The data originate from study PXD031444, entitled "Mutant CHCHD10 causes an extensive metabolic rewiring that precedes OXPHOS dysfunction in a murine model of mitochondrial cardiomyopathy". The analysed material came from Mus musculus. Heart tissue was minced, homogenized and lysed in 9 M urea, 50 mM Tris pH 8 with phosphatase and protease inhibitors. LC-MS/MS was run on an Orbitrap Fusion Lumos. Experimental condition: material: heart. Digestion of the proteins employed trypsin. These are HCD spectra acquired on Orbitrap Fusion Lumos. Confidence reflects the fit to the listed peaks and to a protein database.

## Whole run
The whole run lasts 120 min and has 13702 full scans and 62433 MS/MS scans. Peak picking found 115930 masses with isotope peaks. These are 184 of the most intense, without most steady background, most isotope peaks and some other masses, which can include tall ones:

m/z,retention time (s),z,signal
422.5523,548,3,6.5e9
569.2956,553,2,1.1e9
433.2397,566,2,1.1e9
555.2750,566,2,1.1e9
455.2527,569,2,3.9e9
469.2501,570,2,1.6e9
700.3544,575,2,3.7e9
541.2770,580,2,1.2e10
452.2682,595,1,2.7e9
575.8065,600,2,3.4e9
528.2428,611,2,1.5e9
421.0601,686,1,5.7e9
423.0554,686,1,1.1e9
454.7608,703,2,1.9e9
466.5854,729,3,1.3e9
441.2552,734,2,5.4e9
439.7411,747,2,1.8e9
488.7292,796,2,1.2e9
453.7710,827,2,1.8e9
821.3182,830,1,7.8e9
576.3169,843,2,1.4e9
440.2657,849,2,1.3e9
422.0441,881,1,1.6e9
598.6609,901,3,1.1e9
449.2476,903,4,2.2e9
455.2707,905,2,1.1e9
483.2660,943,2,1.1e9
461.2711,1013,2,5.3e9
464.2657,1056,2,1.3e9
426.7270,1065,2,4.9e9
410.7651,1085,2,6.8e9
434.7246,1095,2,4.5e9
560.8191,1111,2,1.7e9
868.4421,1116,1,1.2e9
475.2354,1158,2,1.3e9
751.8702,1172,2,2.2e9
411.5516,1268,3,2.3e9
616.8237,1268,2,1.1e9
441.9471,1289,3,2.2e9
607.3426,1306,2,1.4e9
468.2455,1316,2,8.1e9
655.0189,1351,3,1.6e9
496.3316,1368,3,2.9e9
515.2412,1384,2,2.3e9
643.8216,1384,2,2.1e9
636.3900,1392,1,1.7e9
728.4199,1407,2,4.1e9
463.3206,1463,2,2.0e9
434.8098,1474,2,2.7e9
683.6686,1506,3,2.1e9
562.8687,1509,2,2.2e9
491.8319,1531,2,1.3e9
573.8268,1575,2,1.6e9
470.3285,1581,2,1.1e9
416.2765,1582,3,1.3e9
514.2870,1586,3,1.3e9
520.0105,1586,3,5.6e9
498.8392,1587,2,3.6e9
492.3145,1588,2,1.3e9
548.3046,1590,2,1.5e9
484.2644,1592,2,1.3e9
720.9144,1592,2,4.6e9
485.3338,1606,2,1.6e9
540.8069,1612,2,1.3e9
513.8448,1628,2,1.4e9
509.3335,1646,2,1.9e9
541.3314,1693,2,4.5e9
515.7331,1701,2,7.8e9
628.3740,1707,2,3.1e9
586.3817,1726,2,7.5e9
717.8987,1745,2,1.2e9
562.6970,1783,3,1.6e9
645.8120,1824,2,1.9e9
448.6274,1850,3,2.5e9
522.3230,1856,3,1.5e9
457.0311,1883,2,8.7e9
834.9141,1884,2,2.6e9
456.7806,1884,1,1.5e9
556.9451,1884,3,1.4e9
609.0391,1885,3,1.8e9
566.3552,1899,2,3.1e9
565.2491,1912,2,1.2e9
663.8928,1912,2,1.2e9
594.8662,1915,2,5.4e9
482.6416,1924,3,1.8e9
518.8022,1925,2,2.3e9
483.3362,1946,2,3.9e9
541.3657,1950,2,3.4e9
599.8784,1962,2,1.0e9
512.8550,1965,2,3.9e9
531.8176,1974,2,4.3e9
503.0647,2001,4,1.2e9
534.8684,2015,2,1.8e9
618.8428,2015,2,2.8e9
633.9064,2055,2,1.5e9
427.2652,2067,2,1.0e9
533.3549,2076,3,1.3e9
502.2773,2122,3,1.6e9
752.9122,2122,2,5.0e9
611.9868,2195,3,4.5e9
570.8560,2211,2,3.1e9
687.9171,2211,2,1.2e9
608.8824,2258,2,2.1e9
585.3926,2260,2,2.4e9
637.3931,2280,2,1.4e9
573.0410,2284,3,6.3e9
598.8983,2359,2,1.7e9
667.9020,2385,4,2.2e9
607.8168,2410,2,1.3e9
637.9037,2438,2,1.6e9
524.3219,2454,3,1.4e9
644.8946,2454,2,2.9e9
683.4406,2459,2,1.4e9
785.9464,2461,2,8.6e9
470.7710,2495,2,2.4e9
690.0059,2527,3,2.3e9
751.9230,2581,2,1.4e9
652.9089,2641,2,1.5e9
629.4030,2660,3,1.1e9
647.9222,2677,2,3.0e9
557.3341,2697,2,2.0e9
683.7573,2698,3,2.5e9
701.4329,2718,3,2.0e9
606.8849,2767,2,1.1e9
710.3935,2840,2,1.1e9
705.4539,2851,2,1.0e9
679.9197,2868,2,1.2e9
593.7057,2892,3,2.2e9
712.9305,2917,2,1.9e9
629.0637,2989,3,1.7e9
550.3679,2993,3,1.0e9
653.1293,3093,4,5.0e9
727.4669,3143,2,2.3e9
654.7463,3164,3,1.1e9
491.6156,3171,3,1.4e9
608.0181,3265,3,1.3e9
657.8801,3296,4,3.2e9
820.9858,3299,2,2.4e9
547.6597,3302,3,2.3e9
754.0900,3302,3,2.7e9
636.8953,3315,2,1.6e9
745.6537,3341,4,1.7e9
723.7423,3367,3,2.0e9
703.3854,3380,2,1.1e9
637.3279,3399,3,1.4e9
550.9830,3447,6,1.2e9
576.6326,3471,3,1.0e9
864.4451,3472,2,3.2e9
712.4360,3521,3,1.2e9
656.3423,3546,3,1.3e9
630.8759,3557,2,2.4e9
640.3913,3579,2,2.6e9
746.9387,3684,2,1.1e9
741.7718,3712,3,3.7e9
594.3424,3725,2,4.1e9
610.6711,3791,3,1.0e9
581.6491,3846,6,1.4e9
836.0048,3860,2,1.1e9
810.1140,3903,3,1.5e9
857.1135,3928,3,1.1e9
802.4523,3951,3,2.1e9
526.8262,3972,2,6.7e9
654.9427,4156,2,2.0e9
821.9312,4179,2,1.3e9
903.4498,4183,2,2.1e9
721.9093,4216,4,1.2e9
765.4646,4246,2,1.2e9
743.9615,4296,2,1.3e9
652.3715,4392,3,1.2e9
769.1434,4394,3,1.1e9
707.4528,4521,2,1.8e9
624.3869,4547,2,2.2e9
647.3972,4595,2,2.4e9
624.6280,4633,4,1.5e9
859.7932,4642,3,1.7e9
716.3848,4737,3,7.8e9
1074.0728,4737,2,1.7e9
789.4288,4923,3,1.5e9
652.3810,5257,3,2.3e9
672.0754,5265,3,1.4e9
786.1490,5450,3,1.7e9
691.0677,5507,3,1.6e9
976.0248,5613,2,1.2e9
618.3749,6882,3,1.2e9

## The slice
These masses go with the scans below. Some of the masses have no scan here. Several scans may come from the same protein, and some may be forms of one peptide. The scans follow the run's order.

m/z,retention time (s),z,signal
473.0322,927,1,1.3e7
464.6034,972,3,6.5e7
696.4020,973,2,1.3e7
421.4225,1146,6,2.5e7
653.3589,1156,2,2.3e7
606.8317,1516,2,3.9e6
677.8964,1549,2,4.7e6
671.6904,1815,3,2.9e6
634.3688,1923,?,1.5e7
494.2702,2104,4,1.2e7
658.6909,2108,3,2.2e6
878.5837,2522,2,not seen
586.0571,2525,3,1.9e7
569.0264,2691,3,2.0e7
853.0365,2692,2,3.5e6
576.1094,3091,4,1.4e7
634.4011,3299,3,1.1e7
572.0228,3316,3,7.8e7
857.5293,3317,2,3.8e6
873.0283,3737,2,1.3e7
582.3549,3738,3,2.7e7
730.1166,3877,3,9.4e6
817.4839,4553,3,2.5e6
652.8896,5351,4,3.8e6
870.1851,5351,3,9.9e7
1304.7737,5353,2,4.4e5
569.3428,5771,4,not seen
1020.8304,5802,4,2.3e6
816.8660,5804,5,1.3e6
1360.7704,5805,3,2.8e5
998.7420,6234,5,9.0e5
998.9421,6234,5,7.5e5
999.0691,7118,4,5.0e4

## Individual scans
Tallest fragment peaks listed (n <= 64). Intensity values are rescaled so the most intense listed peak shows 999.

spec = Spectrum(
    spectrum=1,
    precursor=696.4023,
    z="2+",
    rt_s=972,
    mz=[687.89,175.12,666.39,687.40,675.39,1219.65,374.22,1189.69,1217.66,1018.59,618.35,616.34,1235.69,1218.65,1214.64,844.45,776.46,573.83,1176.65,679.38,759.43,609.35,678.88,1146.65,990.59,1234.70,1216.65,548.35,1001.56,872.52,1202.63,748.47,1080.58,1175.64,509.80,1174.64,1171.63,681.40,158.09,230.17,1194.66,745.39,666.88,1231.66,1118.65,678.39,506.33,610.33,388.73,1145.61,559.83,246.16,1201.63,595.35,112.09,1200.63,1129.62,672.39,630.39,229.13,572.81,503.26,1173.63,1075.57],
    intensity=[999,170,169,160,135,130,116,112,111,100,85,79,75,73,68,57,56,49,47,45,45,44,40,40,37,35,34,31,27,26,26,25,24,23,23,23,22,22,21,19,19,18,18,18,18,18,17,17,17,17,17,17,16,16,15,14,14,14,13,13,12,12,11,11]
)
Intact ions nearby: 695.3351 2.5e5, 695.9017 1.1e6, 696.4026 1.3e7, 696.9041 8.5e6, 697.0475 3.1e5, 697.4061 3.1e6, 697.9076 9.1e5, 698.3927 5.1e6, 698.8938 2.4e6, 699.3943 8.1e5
Best match: [+304.2071]-SRVEIEQAR
Probability correct: 99%
From: Acyl-Coenzyme A dehydrogenase family, member 12 (Acad12, D3Z7X0)
Fragment matches: imm. R-NH3 = 112.09; y1-NH3+ = 158.09; y1+ = 175.12; y2-NH3+ = 229.13; y2+ = 246.16; y3+ = 374.22; b4++ = 388.73; y4+ = 503.26; b6++ = 509.80; b2+ = 548.35; b7++ = 573.83; b8++ = 609.35; y5+ = 616.34; b3-NH3+ = 630.39; parent-H2O++ = 687.40; parent-NH3++ = 687.89; y6+ = 745.39; a4+ = 748.47; b4-NH3+ = 759.43; b4+ = 776.46; y7+ = 844.45; b5-NH3+ = 872.52; a6+ = 990.59; b6-NH3+ = 1001.56; b6+ = 1018.59; a7+ = 1118.65; b7-NH3+ = 1129.62; b7+ = 1146.65

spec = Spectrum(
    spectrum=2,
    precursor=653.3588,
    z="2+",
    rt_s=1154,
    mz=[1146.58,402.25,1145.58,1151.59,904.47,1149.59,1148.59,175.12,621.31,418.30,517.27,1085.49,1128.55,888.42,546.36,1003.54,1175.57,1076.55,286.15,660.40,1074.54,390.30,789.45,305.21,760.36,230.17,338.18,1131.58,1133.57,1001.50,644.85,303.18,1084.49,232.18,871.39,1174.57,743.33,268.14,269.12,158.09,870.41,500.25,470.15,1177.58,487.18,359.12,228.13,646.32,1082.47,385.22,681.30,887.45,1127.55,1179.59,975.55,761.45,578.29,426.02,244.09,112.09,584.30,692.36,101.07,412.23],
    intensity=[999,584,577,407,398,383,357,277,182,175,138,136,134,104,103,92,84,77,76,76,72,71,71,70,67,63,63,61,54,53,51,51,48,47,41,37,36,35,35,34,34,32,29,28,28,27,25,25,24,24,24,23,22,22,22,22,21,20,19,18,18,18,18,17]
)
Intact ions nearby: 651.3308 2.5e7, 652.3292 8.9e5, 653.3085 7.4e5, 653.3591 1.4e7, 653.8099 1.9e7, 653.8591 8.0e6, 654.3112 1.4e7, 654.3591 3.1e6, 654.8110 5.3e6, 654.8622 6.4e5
Best match: [+304.2071]-LQNEDVQR
Probability correct: 99%
From: Plakophilin-2 (Pkp2, Q9CQ73)
Fragment matches: imm. Q = 101.07; imm. R-NH3 = 112.09; y1-NH3+ = 158.09; y1+ = 175.12; y2-NH3+ = 286.15; y2+ = 303.18; tag ion = 305.21; int(NED) = 359.12; y3-NH3+ = 385.22; a1+ = 390.30; y3+ = 402.25; b1+ = 418.30; int(QNED) = 487.18; y4-NH3+ = 500.25; y4+ = 517.27; b2+ = 546.36; parent-NH3++ = 644.85; y5+ = 646.32; b3+ = 660.40; y6-NH3+ = 743.33; y6+ = 760.36; a4+ = 761.45; b4+ = 789.45; y7-H2O+ = 870.41; y7-NH3+ = 871.39; b5-NH3+ = 887.45; y7+ = 888.42; b5+ = 904.47; a6+ = 975.55; b6+ = 1003.54

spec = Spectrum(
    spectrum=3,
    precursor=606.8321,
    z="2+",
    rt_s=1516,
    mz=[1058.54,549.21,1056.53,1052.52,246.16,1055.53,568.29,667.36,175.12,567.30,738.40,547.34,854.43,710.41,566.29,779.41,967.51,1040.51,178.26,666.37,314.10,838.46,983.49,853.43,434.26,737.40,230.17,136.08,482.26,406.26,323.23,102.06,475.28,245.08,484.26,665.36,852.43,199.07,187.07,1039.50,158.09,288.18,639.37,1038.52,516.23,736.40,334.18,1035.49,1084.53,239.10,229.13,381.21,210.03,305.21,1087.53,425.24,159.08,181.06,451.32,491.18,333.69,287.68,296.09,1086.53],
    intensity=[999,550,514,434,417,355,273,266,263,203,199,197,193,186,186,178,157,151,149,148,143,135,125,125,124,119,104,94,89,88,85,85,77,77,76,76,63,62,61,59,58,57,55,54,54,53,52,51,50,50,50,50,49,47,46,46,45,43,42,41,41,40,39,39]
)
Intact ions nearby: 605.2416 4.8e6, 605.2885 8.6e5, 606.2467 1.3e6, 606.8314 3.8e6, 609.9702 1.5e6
Best match: [+304.2071]-ELYQEAR
Probability correct: 99%
From: Metaxin-1 (Mtx1, A0A6I8MWZ8)
Fragment matches: imm. E = 102.06; imm. Y = 136.08; y1-NH3+ = 158.09; y1+ = 175.12; y2-NH3+ = 229.13; y2+ = 246.16; tag ion = 305.21; a1+ = 406.26; b1+ = 434.26; b2+ = 547.34; b3+ = 710.41; y6+ = 779.41; b4+ = 838.46; b5+ = 967.51

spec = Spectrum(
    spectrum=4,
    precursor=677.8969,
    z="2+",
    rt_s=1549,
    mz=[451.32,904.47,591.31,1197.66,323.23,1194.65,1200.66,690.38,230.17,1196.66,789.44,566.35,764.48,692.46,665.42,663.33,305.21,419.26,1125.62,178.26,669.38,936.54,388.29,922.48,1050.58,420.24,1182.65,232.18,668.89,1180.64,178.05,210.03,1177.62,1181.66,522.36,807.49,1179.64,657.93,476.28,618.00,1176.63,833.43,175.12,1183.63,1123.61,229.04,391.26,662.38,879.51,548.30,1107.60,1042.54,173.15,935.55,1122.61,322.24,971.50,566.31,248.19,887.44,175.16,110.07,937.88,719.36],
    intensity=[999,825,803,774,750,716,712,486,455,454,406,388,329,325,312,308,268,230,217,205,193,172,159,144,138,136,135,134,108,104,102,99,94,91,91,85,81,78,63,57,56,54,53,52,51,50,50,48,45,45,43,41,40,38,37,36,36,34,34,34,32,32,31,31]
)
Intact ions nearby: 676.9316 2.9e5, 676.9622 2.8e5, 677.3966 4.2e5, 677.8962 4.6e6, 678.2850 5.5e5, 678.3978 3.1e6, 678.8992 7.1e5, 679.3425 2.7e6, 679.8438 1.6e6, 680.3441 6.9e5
Best match: [+304.2071]-NGDVVDK[+304.2071]
Probability correct: 99%
From: Thioredoxin, mitochondrial (Txn2, P97493)
Fragment matches: tag ion = 305.21; a1+ = 391.26; b1+ = 419.26; y1+ = 451.32; b2+ = 476.28; y2+ = 566.35; b3+ = 591.31; a4+ = 662.38; y3+ = 665.42; parent-H2O++ = 668.89; parent-NH3++ = 669.38; b4+ = 690.38; y4+ = 764.48; b5+ = 789.44; y5+ = 879.51; b6-NH3+ = 887.44; b6+ = 904.47; y6+ = 936.54

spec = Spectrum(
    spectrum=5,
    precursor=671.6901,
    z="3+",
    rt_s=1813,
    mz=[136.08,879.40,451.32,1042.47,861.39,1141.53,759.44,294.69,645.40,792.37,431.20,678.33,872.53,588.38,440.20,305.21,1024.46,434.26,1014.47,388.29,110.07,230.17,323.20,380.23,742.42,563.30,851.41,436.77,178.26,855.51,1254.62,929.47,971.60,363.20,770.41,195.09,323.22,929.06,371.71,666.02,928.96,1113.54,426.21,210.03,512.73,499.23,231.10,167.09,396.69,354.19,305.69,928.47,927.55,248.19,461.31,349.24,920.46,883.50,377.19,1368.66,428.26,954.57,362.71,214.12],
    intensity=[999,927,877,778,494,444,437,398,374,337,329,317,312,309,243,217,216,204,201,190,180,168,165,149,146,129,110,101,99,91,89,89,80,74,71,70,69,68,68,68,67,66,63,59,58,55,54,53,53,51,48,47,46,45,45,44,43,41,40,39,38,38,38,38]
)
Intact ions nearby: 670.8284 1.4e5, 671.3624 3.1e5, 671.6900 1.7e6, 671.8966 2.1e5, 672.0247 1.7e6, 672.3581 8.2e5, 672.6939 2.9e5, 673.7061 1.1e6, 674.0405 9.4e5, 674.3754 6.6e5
Best match: [+304.2071]-EEDNSYVINGHK[+304.2071]
Probability correct: 99%
From: Acyl-Coenzyme A dehydrogenase family, member 12 (Acad12, D3Z7X0)
Fragment matches: imm. H = 110.07; imm. Y = 136.08; int(GH-CO) = 167.09; int(GH) = 195.09; y2++ = 294.69; tag ion = 305.21; y3++ = 323.20; y4-NH3++ = 371.71; y4++ = 380.23; y5-NH3++ = 428.26; b1+ = 434.26; y5++ = 436.77; y1+ = 451.32; b2+ = 563.30; y2+ = 588.38; y3+ = 645.40; parent-NH3+++ = 666.02; b3+ = 678.33; y4-NH3+ = 742.42; y4+ = 759.44; b4+ = 792.37; a5+ = 851.41; y5-NH3+ = 855.51; b5-H2O+ = 861.39; y5+ = 872.53; b5+ = 879.40; y6-NH3+ = 954.57; y6+ = 971.60; a6+ = 1014.47; b6-H2O+ = 1024.46; b6+ = 1042.47; a7+ = 1113.54; b7+ = 1141.53; b8+ = 1254.62; b9+ = 1368.66

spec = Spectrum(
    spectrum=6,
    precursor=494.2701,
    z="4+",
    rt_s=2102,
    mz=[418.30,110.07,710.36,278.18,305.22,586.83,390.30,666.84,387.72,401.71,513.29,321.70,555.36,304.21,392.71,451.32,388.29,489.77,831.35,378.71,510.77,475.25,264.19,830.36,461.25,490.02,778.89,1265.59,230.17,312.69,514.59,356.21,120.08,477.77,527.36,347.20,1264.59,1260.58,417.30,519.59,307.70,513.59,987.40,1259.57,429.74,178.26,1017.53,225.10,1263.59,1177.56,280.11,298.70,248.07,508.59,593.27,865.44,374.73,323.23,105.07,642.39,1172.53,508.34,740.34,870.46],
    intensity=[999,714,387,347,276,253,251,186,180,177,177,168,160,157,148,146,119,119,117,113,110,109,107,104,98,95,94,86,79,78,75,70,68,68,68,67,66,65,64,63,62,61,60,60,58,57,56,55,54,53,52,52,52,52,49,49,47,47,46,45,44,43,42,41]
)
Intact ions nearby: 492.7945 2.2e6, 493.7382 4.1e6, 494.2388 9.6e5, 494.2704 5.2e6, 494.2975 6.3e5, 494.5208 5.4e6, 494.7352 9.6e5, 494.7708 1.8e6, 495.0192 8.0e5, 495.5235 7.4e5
Best match: [+304.2071]-IHSC[+57.0215]FAMTDRK[+304.2071]
Probability correct: 99%
From: Acyl-Coenzyme A dehydrogenase family, member 12 (Acad12, D3Z7X0)
Fragment matches: imm. H = 110.07; imm. F = 120.08; int(HS) = 225.10; int(SC[+57.0215]) = 248.07; b2++ = 278.18; y2++ = 304.21; tag ion = 305.22; b3-H2O++ = 312.69; b3++ = 321.70; a1+ = 390.30; b4-H2O++ = 392.71; b4++ = 401.71; b1+ = 418.30; y1+ = 451.32; b5++ = 475.25; y5++ = 477.77; parent-H2O++++ = 489.77; parent-NH3++++ = 490.02; b10+++ = 508.59; b6++ = 510.77; y6++ = 513.29; y10+++ = 519.59; a2+ = 527.36; b2+ = 555.36; y7++ = 586.83; b3+ = 642.39; y8++ = 666.84; y9++ = 710.36; y10++ = 778.89

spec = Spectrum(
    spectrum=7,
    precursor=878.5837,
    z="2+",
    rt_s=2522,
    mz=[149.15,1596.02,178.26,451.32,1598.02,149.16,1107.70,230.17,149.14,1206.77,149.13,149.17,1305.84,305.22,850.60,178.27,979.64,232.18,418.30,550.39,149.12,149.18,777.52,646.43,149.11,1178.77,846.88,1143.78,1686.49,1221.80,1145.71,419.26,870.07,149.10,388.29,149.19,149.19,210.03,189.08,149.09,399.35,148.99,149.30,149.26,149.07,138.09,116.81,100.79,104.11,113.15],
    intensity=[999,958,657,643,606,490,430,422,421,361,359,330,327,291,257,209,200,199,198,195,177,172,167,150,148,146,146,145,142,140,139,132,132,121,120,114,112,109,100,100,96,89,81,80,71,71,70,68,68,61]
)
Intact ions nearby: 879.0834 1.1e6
Best match: [+304.2071]-LK[+304.2071]EQVVK[+304.2071]
Probability correct: 99%
From: Aldo-keto reductase family 1 member B1 (Akr1b1, P45376)
Fragment matches: tag ion = 305.22; b1+ = 418.30; y1+ = 451.32; y2+ = 550.39; y4+ = 777.52; b2+ = 850.60; parent-NH3++ = 870.07; b3+ = 979.64; b4+ = 1107.70; b5+ = 1206.77; b6+ = 1305.84

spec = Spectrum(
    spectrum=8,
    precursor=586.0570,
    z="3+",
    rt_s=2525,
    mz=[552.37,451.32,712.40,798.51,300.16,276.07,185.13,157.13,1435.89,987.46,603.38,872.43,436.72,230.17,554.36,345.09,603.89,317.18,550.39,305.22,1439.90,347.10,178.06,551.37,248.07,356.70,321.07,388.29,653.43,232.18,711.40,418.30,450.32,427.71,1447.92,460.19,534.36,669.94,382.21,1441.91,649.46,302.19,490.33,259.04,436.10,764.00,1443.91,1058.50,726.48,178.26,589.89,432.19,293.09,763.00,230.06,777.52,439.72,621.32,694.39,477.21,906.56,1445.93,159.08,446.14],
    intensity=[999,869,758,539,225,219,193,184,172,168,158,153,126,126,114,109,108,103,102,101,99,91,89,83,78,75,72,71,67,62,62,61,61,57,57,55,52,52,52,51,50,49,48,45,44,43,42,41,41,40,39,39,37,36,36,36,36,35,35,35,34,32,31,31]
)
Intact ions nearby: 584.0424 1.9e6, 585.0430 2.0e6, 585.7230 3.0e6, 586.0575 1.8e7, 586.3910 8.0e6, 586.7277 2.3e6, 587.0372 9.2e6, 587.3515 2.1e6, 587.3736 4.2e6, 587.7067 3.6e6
Same neutral mass as scan 7, in a different charge state and at about the same time. The peaks in common include scan 7's b1+, y1+, y2+ and y4+.
Best match: [+304.2071]-LK[+304.2071]EQVVK[+304.2071]
Probability correct: 99%
From: Aldo-keto reductase family 1 member B1 (Akr1b1, P45376)
Fragment matches: tag ion = 305.22; b1+ = 418.30; y1+ = 451.32; b3++ = 490.33; y2+ = 550.39; b4++ = 554.36; b5++ = 603.89; y3+ = 649.46; b6++ = 653.43; y6++ = 669.94; y4+ = 777.52; y5+ = 906.56

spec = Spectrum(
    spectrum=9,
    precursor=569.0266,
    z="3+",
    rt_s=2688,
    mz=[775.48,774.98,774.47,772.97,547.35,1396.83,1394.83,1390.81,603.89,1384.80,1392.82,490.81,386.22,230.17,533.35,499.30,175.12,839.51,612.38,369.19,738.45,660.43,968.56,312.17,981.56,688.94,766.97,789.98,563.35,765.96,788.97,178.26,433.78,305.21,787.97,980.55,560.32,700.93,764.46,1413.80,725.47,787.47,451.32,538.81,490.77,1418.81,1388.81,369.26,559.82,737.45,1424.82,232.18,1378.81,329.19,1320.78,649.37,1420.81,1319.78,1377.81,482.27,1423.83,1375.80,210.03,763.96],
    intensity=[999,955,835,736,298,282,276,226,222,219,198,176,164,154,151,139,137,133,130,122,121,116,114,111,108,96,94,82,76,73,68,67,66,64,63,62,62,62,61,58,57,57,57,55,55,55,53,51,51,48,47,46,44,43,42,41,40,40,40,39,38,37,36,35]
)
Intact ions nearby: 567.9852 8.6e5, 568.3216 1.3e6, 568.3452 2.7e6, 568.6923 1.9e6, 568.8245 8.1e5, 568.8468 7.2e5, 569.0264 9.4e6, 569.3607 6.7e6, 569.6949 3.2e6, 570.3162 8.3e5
Best match: [+304.2071]-K[+304.2071]ENIILGPGR
Probability correct: 65%
Alternatives: [+304.2071]-K[+304.2071]ENILLGPGR, probability 35%
From: Acyl-Coenzyme A dehydrogenase family, member 12 (Acad12, D3Z7X0)
Fragment matches (top candidate): y1+ = 175.12; tag ion = 305.21; y3-NH3+ = 312.17; y3+ = 329.19; y4-NH3+ = 369.19; b1++ = 369.26; y4+ = 386.22; b2++ = 433.78; y5-NH3+ = 482.27; b3++ = 490.81; y5+ = 499.30; b4++ = 547.35; parent-NH3+++ = 563.35; b5++ = 603.89; y6+ = 612.38; b6++ = 660.43; b7++ = 688.94; y7+ = 725.47; y8+ = 839.51; y9+ = 968.56

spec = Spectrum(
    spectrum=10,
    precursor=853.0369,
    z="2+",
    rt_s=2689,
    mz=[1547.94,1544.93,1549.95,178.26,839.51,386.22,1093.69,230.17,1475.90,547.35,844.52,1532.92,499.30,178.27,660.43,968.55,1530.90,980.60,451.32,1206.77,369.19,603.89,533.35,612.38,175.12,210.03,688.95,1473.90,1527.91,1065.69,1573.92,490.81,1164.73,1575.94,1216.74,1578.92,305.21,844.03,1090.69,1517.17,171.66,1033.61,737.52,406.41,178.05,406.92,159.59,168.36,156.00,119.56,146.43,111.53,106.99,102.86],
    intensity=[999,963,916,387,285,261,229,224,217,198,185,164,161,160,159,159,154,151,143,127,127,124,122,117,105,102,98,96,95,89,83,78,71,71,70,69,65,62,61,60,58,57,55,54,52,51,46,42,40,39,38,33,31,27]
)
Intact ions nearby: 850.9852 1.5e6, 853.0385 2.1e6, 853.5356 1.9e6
Best match: [+304.2071]-K[+304.2071]ENIILGPGR
Probability correct: 65%
Alternatives: [+304.2071]-K[+304.2071]ENILLGPGR, probability 35%
From: Acyl-Coenzyme A dehydrogenase family, member 12 (Acad12, D3Z7X0)
Fragment matches (top candidate): y1+ = 175.12; tag ion = 305.21; y4-NH3+ = 369.19; y4+ = 386.22; y5+ = 499.30; b5++ = 603.89; y6+ = 612.38; b6++ = 660.43; b7++ = 688.95; b1+ = 737.52; y8+ = 839.51; parent-H2O++ = 844.03; parent-NH3++ = 844.52; y9+ = 968.55; b3+ = 980.60; a4+ = 1065.69; b4+ = 1093.69; b5+ = 1206.77

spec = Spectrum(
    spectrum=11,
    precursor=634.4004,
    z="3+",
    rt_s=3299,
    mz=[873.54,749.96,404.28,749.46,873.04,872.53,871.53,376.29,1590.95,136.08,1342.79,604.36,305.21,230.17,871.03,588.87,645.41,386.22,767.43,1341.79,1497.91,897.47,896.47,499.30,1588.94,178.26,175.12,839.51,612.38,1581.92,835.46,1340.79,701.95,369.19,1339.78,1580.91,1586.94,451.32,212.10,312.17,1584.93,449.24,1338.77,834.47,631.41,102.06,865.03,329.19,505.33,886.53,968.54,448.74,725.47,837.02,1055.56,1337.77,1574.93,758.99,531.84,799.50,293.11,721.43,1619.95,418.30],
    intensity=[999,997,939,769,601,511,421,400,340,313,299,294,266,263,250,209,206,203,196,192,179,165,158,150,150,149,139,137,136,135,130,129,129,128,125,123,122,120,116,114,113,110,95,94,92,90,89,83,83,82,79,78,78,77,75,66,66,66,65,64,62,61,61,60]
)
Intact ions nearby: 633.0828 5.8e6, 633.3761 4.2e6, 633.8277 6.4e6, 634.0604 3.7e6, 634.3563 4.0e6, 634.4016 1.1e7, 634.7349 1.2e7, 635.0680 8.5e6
Best match: [+304.2071]-VPK[+304.2071]ENILLGPGR
Probability correct: 50%
Alternatives: [+304.2071]-VPK[+304.2071]ENIILGPGR, probability 50%
From: Acyl-Coenzyme A dehydrogenase family, member 12 (Acad12, D3Z7X0)
Fragment matches (top candidate): imm. E = 102.06; y1+ = 175.12; int(GPG) = 212.10; tag ion = 305.21; y3-NH3+ = 312.17; y3+ = 329.19; y4-NH3+ = 369.19; a1+ = 376.29; y4+ = 386.22; b1+ = 404.28; y5+ = 499.30; b4++ = 531.84; b5++ = 588.87; y6+ = 612.38; b6++ = 645.41; b7++ = 701.95; y7+ = 725.47; y11++ = 749.46; y11++ isotope = 749.96; y8+ = 839.51; int(PK[+304.2071]ENI) = 886.53; y11+ = 1497.91

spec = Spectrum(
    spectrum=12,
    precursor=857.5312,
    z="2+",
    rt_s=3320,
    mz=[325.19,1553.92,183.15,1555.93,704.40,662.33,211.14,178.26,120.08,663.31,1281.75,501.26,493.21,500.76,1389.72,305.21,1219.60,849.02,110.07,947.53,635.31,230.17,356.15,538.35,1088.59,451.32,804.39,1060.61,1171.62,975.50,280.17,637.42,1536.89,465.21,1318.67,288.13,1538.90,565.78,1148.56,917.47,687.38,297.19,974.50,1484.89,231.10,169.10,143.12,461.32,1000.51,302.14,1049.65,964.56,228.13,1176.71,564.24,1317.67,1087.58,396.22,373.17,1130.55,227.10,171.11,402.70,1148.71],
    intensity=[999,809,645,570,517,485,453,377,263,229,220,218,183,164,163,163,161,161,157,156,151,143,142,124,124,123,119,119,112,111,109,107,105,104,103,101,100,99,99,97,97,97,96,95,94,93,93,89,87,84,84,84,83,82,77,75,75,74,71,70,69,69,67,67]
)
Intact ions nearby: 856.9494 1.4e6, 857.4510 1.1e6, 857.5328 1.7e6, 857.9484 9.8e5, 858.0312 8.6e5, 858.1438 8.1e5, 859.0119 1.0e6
Best match: [+304.2071]-RQDLFIVSK[+304.2071]
Probability correct: 99%
From: Aldo-keto reductase family 1 member B1 (Akr1b1, P45376)
Fragment matches: imm. F = 120.08; tag ion = 305.21; y1+ = 451.32; b1+ = 461.32; y2+ = 538.35; y3+ = 637.42; b3-NH3+ = 687.38; b3+ = 704.40; parent-NH3++ = 849.02; b5-NH3+ = 947.53; b5+ = 964.56; b6-NH3+ = 1060.61; a7+ = 1148.71; b7+ = 1176.71

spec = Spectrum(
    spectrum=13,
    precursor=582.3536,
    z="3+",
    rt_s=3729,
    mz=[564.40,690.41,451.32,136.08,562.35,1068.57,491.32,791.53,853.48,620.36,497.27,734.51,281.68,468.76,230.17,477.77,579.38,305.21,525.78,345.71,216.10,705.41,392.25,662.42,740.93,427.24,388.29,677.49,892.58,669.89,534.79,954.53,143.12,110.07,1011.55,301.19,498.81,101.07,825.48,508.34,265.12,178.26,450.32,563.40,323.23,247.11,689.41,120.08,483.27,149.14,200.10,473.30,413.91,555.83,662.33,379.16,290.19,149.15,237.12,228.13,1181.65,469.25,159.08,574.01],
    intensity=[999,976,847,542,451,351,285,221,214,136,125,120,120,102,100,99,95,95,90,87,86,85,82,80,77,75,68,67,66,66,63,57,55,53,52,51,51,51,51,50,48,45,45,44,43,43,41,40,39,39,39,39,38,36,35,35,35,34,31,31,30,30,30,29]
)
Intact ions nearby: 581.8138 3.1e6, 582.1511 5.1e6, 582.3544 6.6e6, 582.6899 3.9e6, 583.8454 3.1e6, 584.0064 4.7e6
Best match: [+304.2071]-SVAQYTGGIIK[+304.2071]
Probability correct: 99%
From: Mitochondrial-processing peptidase subunit alpha (Pmpca, Q9DC61)
Fragment matches: imm. Q = 101.07; imm. Y = 136.08; int(TG) = 159.08; int(AQ) = 200.10; int(TGG) = 216.10; int(GGI) = 228.13; int(YT-CO) = 237.12; int(YT-H2O) = 247.11; int(YT) = 265.12; tag ion = 305.21; int(YTGG) = 379.16; b1+ = 392.25; y1+ = 451.32; b2-H2O+ = 473.30; b2+ = 491.32; b3+ = 562.35; y2+ = 564.40; a4+ = 662.42; y3+ = 677.49; b4+ = 690.41; y4+ = 734.51; y5+ = 791.53; a5+ = 825.48; b5+ = 853.48; y6+ = 892.58; b6+ = 954.53; b7+ = 1011.55; b8+ = 1068.57; b9+ = 1181.65

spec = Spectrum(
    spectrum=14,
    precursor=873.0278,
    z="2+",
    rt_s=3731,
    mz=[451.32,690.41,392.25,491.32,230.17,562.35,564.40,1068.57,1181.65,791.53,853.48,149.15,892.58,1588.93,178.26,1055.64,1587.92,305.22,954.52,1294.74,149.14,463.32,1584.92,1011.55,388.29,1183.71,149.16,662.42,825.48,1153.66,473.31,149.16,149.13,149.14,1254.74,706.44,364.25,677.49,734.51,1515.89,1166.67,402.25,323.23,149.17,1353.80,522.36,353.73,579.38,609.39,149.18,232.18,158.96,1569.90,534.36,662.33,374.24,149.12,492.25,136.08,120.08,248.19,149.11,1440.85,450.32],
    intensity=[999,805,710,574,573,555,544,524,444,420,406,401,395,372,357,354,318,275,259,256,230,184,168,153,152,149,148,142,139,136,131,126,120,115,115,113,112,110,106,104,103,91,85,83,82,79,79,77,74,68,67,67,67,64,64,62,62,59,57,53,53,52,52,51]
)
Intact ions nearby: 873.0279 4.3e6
Same neutral mass as scan 13, at another charge and at about the same time. Recurring here: that scan's b8+, b9+, y1+, y2+, y3+, y4+, y5+ and y6+.
Best match: [+304.2071]-SVAQYTGGIIK[+304.2071]
Probability correct: 99%
From: Mitochondrial-processing peptidase subunit alpha (Pmpca, Q9DC61)
Fragment matches: imm. Y = 136.08; tag ion = 305.22; a1+ = 364.25; b1+ = 392.25; y1+ = 451.32; a2+ = 463.32; b2-H2O+ = 473.31; b2+ = 491.32; a3+ = 534.36; b3+ = 562.35; y2+ = 564.40; a4+ = 662.42; y3+ = 677.49; b4+ = 690.41; y4+ = 734.51; y5+ = 791.53; a5+ = 825.48; b5+ = 853.48; y6+ = 892.58; b6+ = 954.52; b7+ = 1011.55; y7+ = 1055.64; b8+ = 1068.57; a9+ = 1153.66; y8-NH3+ = 1166.67; b9+ = 1181.65; y8+ = 1183.71; y9+ = 1254.74; b10+ = 1294.74; y10+ = 1353.80

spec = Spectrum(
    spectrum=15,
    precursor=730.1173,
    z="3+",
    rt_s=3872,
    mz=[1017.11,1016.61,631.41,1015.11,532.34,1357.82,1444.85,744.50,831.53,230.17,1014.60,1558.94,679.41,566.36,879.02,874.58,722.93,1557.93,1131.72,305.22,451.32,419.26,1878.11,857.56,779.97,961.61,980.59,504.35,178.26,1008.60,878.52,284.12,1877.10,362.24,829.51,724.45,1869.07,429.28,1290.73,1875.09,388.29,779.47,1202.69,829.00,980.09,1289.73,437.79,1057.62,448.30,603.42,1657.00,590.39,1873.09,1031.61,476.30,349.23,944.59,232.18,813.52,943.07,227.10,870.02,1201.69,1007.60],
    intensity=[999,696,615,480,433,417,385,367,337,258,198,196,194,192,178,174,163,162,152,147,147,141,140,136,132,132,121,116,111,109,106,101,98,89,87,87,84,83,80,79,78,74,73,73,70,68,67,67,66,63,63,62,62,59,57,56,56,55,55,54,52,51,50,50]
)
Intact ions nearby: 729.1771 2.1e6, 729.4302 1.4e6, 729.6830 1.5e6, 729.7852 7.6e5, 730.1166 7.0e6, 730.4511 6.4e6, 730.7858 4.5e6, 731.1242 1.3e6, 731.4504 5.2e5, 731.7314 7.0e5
Best match: [+304.2071]-GGLVISPEGLSPAVRK[+304.2071]
Probability correct: 99%
From: Acyl-Coenzyme A dehydrogenase family, member 12 (Acad12, D3Z7X0)
Fragment matches: int(PE) = 227.10; int(PEG) = 284.12; tag ion = 305.22; b1+ = 362.24; b2+ = 419.26; y5-NH3++ = 429.28; y5++ = 437.79; y1+ = 451.32; a3+ = 504.35; b3+ = 532.34; y8++ = 566.36; y2-NH3+ = 590.39; a4+ = 603.42; b4+ = 631.41; y10++ = 679.41; y11++ = 722.93; parent-NH3+++ = 724.45; b5+ = 744.50; y12++ = 779.47; y12++ isotope = 779.97; b6-H2O+ = 813.52; y13++ = 829.00; y13++ isotope = 829.51; b6+ = 831.53; y5-NH3+ = 857.56; y5+ = 874.58; y6-NH3+ = 944.59; y6+ = 961.61; b8+ = 1057.62; y8+ = 1131.72; y10+ = 1357.82; y11+ = 1444.85; y12+ = 1557.93; y12+ isotope = 1558.94; y13+ = 1657.00

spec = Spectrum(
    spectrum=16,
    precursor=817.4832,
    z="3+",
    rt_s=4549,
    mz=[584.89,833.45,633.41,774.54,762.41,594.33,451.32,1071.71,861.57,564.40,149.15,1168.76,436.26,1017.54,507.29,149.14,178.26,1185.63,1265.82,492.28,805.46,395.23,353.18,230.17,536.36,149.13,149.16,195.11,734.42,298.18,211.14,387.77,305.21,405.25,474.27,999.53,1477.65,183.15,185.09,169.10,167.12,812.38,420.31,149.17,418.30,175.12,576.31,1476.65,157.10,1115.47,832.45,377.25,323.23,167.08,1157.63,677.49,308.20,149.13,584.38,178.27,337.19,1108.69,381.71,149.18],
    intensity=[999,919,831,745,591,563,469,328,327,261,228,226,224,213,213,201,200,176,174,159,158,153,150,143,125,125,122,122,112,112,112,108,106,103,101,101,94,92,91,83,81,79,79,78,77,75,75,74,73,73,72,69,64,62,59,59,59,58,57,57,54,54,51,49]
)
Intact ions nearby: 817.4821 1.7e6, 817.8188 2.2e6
Best match: [+304.2071]-MASPAAPSPAPPPISPIIK[+304.2071]
Probability correct: 99%
From: Cdc42 effector protein 1 (Cdc42ep1, Q91W92)
Fragment matches: int(SP-CO) = 157.10; int(SP-H2O) = 167.08; int(PP-CO) = 167.12; int(PA) = 169.10; int(PI-CO) = 183.15; int(SP) = 185.09; int(PP) = 195.11; int(PI) = 211.14; int(PIS) = 298.18; tag ion = 305.21; int(PPI) = 308.20; int(PAAP) = 337.19; int(APSP) = 353.18; y4++ = 387.77; int(PPIS) = 395.23; int(PPPI) = 405.25; b1+ = 436.26; y1+ = 451.32; int(PPPIS) = 492.28; b2+ = 507.29; y7++ = 536.36; y2+ = 564.40; b3-H2O+ = 576.31; y8++ = 584.89; b3+ = 594.33; y9++ = 633.41; y3+ = 677.49; a5+ = 734.42; b5+ = 762.41; y4+ = 774.54; a6+ = 805.46; b6+ = 833.45; y5+ = 861.57; b8-H2O+ = 999.53; b8+ = 1017.54; y7+ = 1071.71; a10+ = 1157.63; y8+ = 1168.76; b10+ = 1185.63; y9+ = 1265.82

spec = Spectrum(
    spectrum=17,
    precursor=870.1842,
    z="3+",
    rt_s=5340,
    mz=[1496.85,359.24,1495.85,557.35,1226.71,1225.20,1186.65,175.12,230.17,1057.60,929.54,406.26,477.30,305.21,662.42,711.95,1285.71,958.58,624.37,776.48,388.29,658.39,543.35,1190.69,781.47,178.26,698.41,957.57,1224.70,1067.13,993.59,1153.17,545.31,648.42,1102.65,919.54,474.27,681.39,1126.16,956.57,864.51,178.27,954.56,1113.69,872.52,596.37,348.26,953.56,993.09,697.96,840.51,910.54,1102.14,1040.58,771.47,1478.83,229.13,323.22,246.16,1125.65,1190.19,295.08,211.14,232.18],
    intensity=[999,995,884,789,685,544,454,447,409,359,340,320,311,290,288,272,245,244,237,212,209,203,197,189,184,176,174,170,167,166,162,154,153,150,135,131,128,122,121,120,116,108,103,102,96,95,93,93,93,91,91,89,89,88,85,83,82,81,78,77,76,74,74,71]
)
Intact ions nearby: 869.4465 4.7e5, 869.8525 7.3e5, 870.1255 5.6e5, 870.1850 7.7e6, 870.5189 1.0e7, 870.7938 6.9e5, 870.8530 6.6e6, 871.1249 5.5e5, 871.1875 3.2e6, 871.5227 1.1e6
Best match: [+304.2071]-TAFGK[+304.2071]PLVEQGTILADIAR
Probability correct: 99%
From: Acyl-Coenzyme A dehydrogenase family, member 12 (Acad12, D3Z7X0)
Fragment matches: y1+ = 175.12; int(PL) = 211.14; y2-NH3+ = 229.13; y2+ = 246.16; tag ion = 305.21; y3+ = 359.24; b1+ = 406.26; y4+ = 474.27; b2+ = 477.30; y5+ = 545.31; b5++ = 557.35; a3+ = 596.37; b3+ = 624.37; y6+ = 658.39; b7++ = 662.42; b4+ = 681.39; b8++ = 711.95; y7+ = 771.47; b9++ = 776.48; b10++ = 840.51; parent-NH3+++ = 864.51; y8+ = 872.52; b12-H2O++ = 910.54; b12++ = 919.54; y9+ = 929.54; y16++ = 993.09; y16++ isotope = 993.59; y10-NH3+ = 1040.58; y10+ = 1057.60; y18++ = 1102.14; y18++ isotope = 1102.65; b5+ = 1113.69; b16++ = 1125.65; b16++ isotope = 1126.16; y11+ = 1186.65; y12+ = 1285.71; y14-NH3+ = 1478.83; y14+ = 1495.85; y14+ isotope = 1496.85

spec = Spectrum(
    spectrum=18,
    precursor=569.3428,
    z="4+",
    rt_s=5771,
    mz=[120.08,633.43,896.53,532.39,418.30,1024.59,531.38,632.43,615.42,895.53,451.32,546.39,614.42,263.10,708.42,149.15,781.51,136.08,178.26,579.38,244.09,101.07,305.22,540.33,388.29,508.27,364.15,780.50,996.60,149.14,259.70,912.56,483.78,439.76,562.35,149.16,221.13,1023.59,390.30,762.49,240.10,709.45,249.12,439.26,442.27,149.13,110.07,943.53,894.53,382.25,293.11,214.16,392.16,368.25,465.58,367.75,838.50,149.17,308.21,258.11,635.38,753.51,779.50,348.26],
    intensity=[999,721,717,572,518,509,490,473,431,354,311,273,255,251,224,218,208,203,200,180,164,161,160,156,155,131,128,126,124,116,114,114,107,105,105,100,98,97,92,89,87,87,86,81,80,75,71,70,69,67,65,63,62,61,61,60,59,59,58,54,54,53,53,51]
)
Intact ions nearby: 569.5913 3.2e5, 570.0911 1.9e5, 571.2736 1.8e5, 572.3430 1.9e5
Best match: K[+304.2071]LYEQLVQFIEQK[+304.2071]
Probability correct: 90%
From: Acyl-Coenzyme A dehydrogenase family, member 12 (Acad12, D3Z7X0)
Fragment matches: imm. Q = 101.07; imm. F = 120.08; imm. Y = 136.08; tag ion = 305.22; y1+ = 451.32; b5++ = 483.78; b6++ = 540.33; b2+ = 546.39; y2-NH3+ = 562.35; y2+ = 579.38; y3+ = 708.42; b3+ = 709.45; b4+ = 838.50

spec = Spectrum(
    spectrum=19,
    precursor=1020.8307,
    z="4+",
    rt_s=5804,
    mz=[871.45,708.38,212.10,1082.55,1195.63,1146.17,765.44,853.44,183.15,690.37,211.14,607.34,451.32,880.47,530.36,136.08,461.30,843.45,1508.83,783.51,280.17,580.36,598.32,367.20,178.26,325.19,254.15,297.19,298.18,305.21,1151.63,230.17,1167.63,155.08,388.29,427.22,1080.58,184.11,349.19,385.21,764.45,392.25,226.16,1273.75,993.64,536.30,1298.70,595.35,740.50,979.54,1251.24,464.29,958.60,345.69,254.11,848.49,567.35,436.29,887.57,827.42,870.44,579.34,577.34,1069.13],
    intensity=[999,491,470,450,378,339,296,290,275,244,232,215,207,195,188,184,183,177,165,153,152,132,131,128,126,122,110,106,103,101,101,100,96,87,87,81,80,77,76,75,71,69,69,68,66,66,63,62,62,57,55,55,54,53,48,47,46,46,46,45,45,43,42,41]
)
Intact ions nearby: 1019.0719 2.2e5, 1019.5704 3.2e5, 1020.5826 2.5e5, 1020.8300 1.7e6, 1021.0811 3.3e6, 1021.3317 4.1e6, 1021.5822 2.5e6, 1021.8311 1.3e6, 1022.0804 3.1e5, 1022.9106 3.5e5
Best match: [+304.2071]-SSGATYPNIPLSSPLPGVPK[+304.2071]PIFATVDGQEK[+304.2071]
Probability correct: 99%
From: Mitochondrial-processing peptidase subunit alpha (Pmpca, Q9DC61)
Fragment matches: imm. Y = 136.08; int(PG) = 155.08; int(IP-CO) = 183.15; int(PN-CO) = 184.11; int(IP) = 211.14; int(PN) = 212.10; int(PGV) = 254.15; int(PLS-H2O) = 280.17; int(PLS) = 298.18; tag ion = 305.21; int(PNI) = 325.19; int(PLSS) = 385.21; b1+ = 392.25; y1+ = 451.32; int(PLPGV) = 464.29; int(PK[+304.2071]) = 530.36; b3+ = 536.30; a4+ = 579.34; y2+ = 580.36; int(PLSSPL) = 595.35; b4+ = 607.34; b5-H2O+ = 690.37; b5+ = 708.38; int(PK[+304.2071]PI) = 740.50; y16+++ = 764.45; y4+ = 765.44; int(PGVPK[+304.2071]) = 783.51; a6+ = 843.45; b6-H2O+ = 853.44; b6+ = 871.45; y5+ = 880.47; int(PK[+304.2071]PIF) = 887.57; int(PK[+304.2071]PIFA) = 958.60; y6+ = 979.54; y14++ = 1069.13; y7+ = 1080.58; b8+ = 1082.55; y16++ = 1146.17; y8+ = 1151.63; a9+ = 1167.63; b9+ = 1195.63; y18++ = 1251.24; y9+ = 1298.70; y11+ = 1508.83

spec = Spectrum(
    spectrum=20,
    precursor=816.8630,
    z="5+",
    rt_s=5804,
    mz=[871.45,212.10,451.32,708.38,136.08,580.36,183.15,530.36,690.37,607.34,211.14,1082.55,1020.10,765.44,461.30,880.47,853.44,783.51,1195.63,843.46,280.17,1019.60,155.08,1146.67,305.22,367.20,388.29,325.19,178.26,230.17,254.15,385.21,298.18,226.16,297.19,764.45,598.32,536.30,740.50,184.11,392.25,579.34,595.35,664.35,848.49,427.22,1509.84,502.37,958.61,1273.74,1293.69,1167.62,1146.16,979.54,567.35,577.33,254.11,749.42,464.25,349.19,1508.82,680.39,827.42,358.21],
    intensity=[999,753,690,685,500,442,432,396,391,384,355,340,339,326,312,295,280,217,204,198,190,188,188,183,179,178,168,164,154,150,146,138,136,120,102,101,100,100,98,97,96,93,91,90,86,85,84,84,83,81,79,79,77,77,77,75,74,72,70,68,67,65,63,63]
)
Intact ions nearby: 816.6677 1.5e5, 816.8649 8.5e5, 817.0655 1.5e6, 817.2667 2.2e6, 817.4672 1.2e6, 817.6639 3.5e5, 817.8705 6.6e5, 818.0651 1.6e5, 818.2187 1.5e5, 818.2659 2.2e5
The same neutral mass as scan 19, at another charge and at about the same time. Recurring here: that scan's y1+, y2+, y4+, y5+, y6+, y11+, y16++ and y16+++.
Best match: [+304.2071]-SSGATYPNIPLSSPLPGVPK[+304.2071]PIFATVDGQEK[+304.2071]
Probability correct: 99%
From: Mitochondrial-processing peptidase subunit alpha (Pmpca, Q9DC61)
Fragment matches: imm. Y = 136.08; int(PG) = 155.08; int(IP-CO) = 183.15; int(PN-CO) = 184.11; int(IP) = 211.14; int(PN) = 212.10; int(PGV) = 254.15; int(PLS-H2O) = 280.17; int(PLS) = 298.18; tag ion = 305.22; int(PNI) = 325.19; int(PIF) = 358.21; int(PLSS) = 385.21; b1+ = 392.25; y1+ = 451.32; int(PK[+304.2071]-CO) = 502.37; int(PK[+304.2071]) = 530.36; b3+ = 536.30; a4+ = 579.34; y2+ = 580.36; int(PLSSPL) = 595.35; b4+ = 607.34; a5+ = 680.39; b5-H2O+ = 690.37; b5+ = 708.38; int(PK[+304.2071]PI) = 740.50; y16+++ = 764.45; y4+ = 765.44; int(PGVPK[+304.2071]) = 783.51; a6+ = 843.46; b6-H2O+ = 853.44; b6+ = 871.45; y5+ = 880.47; int(PK[+304.2071]PIFA) = 958.61; y6+ = 979.54; y13++ = 1019.60; y13++ isotope = 1020.10; b8+ = 1082.55; y16++ = 1146.16; y16++ isotope = 1146.67; b9+ = 1195.63; y11+ = 1508.82

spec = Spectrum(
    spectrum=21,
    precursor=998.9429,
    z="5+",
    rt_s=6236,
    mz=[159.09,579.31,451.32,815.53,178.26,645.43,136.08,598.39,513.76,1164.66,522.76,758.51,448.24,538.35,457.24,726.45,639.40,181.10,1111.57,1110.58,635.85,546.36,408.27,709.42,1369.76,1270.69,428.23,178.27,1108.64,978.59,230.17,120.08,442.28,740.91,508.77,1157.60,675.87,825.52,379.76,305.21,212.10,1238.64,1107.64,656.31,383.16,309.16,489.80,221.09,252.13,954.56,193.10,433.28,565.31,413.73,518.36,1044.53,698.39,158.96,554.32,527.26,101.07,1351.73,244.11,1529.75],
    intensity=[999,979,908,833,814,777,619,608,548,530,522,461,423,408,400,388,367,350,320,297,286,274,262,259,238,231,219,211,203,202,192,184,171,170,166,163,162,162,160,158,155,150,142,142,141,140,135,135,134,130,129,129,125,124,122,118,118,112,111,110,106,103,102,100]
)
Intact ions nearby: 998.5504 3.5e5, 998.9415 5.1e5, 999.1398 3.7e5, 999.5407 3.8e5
Best match: [+304.2071]-HQQQSMLLVPMDSP[+15.9949]GITVIRPLSVFGLEDPPGGFAEVQFK[+304.2071] selected as M+1
Probability correct: 40%
Alternatives: [+304.2071]-HQQQSMLLVPM[+15.9949]DSPGITVIRPLSVFGLEDPPGGFAEVQFK[+304.2071] selected as M+1, probability 35%; [+304.2071]-HQQQSMLLVPMDSPGITVIRPLSVFGLEDPP[+15.9949]GGFAEVQFK[+304.2071] selected as M+1, probability 5%
From: Acyl-Coenzyme A dehydrogenase family, member 12 (Acad12, D3Z7X0)
Fragment matches (top candidate): imm. Q = 101.07; imm. F = 120.08; int(PGG) = 212.10; int(PPG) = 252.13; tag ion = 305.21; int(PPGG) = 309.16; b4++ = 413.73; b1+ = 442.28; b5-H2O++ = 448.24; y1+ = 451.32; b5++ = 457.24; b6-H2O++ = 513.76; b6++ = 522.76; int(PPGGFA) = 527.26; b7++ = 579.31; y2+ = 598.39; b8++ = 635.85; b3+ = 698.39; y3-NH3+ = 709.42; y3+ = 726.45; y11++ = 740.91; y4+ = 825.52; y5+ = 954.56; b6+ = 1044.53; b7+ = 1157.60; b8+ = 1270.69; b9+ = 1369.76

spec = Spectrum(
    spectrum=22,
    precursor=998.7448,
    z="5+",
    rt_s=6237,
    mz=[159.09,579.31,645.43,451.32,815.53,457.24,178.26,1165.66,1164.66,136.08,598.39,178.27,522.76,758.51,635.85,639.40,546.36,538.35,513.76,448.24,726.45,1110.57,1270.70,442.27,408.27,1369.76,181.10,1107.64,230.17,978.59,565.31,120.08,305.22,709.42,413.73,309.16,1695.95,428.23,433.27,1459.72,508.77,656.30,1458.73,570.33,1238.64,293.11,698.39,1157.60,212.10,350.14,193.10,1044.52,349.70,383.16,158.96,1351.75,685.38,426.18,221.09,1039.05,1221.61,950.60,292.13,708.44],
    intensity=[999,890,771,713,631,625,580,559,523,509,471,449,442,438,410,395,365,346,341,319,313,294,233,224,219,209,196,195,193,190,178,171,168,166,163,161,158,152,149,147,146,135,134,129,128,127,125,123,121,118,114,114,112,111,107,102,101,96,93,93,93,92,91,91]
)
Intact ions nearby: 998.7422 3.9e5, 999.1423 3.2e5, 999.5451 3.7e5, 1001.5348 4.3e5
Best match: [+304.2071]-HQQQSMLLVPM[+15.9949]DSPGITVIRPLSVFGLEDPPGGFAEVQFK[+304.2071]
Probability correct: 90%
From: Acyl-Coenzyme A dehydrogenase family, member 12 (Acad12, D3Z7X0)
Fragment matches: imm. F = 120.08; int(PGG) = 212.10; tag ion = 305.22; int(PPGG) = 309.16; b3++ = 349.70; b4++ = 413.73; b1+ = 442.27; b5-H2O++ = 448.24; y1+ = 451.32; b5++ = 457.24; b6-H2O++ = 513.76; b6++ = 522.76; b2+ = 570.33; b7++ = 579.31; y2+ = 598.39; b8++ = 635.85; b9++ = 685.38; b3+ = 698.39; y3-H2O+ = 708.44; y3-NH3+ = 709.42; y3+ = 726.45; b6+ = 1044.52; b7+ = 1157.60; b8+ = 1270.70; b9-H2O+ = 1351.75; b9+ = 1369.76

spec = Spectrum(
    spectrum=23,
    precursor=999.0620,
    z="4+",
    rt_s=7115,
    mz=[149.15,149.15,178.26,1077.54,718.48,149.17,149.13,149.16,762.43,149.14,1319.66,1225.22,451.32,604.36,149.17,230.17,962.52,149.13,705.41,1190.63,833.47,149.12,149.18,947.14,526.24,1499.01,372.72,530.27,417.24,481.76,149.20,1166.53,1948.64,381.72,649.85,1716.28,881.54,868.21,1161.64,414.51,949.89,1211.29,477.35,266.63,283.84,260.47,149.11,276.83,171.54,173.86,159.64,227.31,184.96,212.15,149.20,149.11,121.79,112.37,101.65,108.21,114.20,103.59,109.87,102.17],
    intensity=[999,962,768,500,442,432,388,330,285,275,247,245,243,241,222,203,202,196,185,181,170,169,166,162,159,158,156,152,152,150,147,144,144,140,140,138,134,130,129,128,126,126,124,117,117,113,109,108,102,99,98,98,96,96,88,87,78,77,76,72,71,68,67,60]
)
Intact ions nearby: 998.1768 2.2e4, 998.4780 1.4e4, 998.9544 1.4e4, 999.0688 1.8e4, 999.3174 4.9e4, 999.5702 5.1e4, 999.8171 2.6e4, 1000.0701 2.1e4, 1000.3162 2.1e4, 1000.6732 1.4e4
Best match: [+304.2071]-GIETGAEDLEILPNGLTFFSTGLK[+304.2071]YPGIK[+304.2071]
Probability correct: 90%
From: Serum paraoxonase/arylesterase 1 (Pon1, P52430)
Fragment matches: y1+ = 451.32; b3+ = 604.36; b4+ = 705.41; y4+ = 718.48; b5+ = 762.43; b6+ = 833.47; y5+ = 881.54; b7+ = 962.52; b8+ = 1077.54; b9+ = 1190.63; b10+ = 1319.66

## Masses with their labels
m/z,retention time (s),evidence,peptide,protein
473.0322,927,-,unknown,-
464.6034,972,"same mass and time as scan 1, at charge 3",[+304.2071]-SRVEIEQAR,Acad12
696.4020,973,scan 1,[+304.2071]-SRVEIEQAR,Acad12
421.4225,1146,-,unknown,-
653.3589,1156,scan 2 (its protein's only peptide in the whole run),[+304.2071]-LQNEDVQR,Pkp2 (rests on one peptide)
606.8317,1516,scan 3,[+304.2071]-ELYQEAR,Mtx1
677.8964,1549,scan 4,[+304.2071]-NGDVVDK[+304.2071],Txn2
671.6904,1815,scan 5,[+304.2071]-EEDNSYVINGHK[+304.2071],Acad12
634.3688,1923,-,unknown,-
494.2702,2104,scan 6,[+304.2071]-IHSC[+57.0215]FAMTDRK[+304.2071],Acad12
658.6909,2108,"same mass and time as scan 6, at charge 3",[+304.2071]-IHSC[+57.0215]FAMTDRK[+304.2071],Acad12
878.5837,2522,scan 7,[+304.2071]-LK[+304.2071]EQVVK[+304.2071],Akr1b1
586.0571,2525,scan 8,[+304.2071]-LK[+304.2071]EQVVK[+304.2071],Akr1b1
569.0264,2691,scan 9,[+304.2071]-K[+304.2071]ENIILGPGR (I or L uncertain),Acad12
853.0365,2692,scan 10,[+304.2071]-K[+304.2071]ENIILGPGR (I or L uncertain),Acad12
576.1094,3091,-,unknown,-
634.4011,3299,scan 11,[+304.2071]-VPK[+304.2071]ENILLGPGR (I or L uncertain),Acad12
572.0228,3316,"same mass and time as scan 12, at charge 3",[+304.2071]-RQDLFIVSK[+304.2071],Akr1b1
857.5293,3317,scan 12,[+304.2071]-RQDLFIVSK[+304.2071],Akr1b1
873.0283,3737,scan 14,[+304.2071]-SVAQYTGGIIK[+304.2071],Pmpca
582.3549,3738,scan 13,[+304.2071]-SVAQYTGGIIK[+304.2071],Pmpca
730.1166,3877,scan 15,[+304.2071]-GGLVISPEGLSPAVRK[+304.2071],Acad12
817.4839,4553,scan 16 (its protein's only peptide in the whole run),[+304.2071]-MASPAAPSPAPPPISPIIK[+304.2071],Cdc42ep1 (rests on one peptide)
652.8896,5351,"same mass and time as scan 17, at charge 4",[+304.2071]-TAFGK[+304.2071]PLVEQGTILADIAR,Acad12
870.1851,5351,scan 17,[+304.2071]-TAFGK[+304.2071]PLVEQGTILADIAR,Acad12
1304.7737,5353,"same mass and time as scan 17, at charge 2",[+304.2071]-TAFGK[+304.2071]PLVEQGTILADIAR,Acad12
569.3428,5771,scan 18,K[+304.2071]LYEQLVQFIEQK[+304.2071],Acad12
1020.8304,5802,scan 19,[+304.2071]-SSGATYPNIPLSSPLPGVPK[+304.2071]PIFATVDGQEK[+304.2071],Pmpca
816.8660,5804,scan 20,[+304.2071]-SSGATYPNIPLSSPLPGVPK[+304.2071]PIFATVDGQEK[+304.2071],Pmpca
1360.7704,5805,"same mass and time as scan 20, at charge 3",[+304.2071]-SSGATYPNIPLSSPLPGVPK[+304.2071]PIFATVDGQEK[+304.2071],Pmpca
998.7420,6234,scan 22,[+304.2071]-HQQQSMLLVPM[+15.9949]DSPGITVIRPLSVFGLEDPPGGFAEVQFK[+304.2071],Acad12
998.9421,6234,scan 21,[+304.2071]-HQQQSMLLVPMDSP[+15.9949]GITVIRPLSVFGLEDPPGGFAEVQFK[+304.2071] selected as M+1 (site uncertain),Acad12
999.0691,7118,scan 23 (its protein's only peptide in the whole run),[+304.2071]-GIETGAEDLEILPNGLTFFSTGLK[+304.2071]YPGIK[+304.2071],Pon1 (rests on one peptide)

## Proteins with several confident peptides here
- Scans 1, 5, 6, 9, 10, 11, 15, 17, 18, 21 and 22: 9 peptides of Acyl-Coenzyme A dehydrogenase family, member 12 (Acad12, D3Z7X0). These scans cover residues 141-168, 279-289, 304-315, 342-381, 385-396 and 435-462 of its 555 residues.
- Scans 7, 8 and 12: 2 peptides of Aldo-keto reductase family 1 member B1 (Akr1b1, P45376). These scans cover residues 63-78 of its 316 residues.
- Scans 13, 14, 19 and 20: 2 peptides of Mitochondrial-processing peptidase subunit alpha (Pmpca, Q9DC61). These scans cover residues 33-63 and 288-298 of its 524 residues.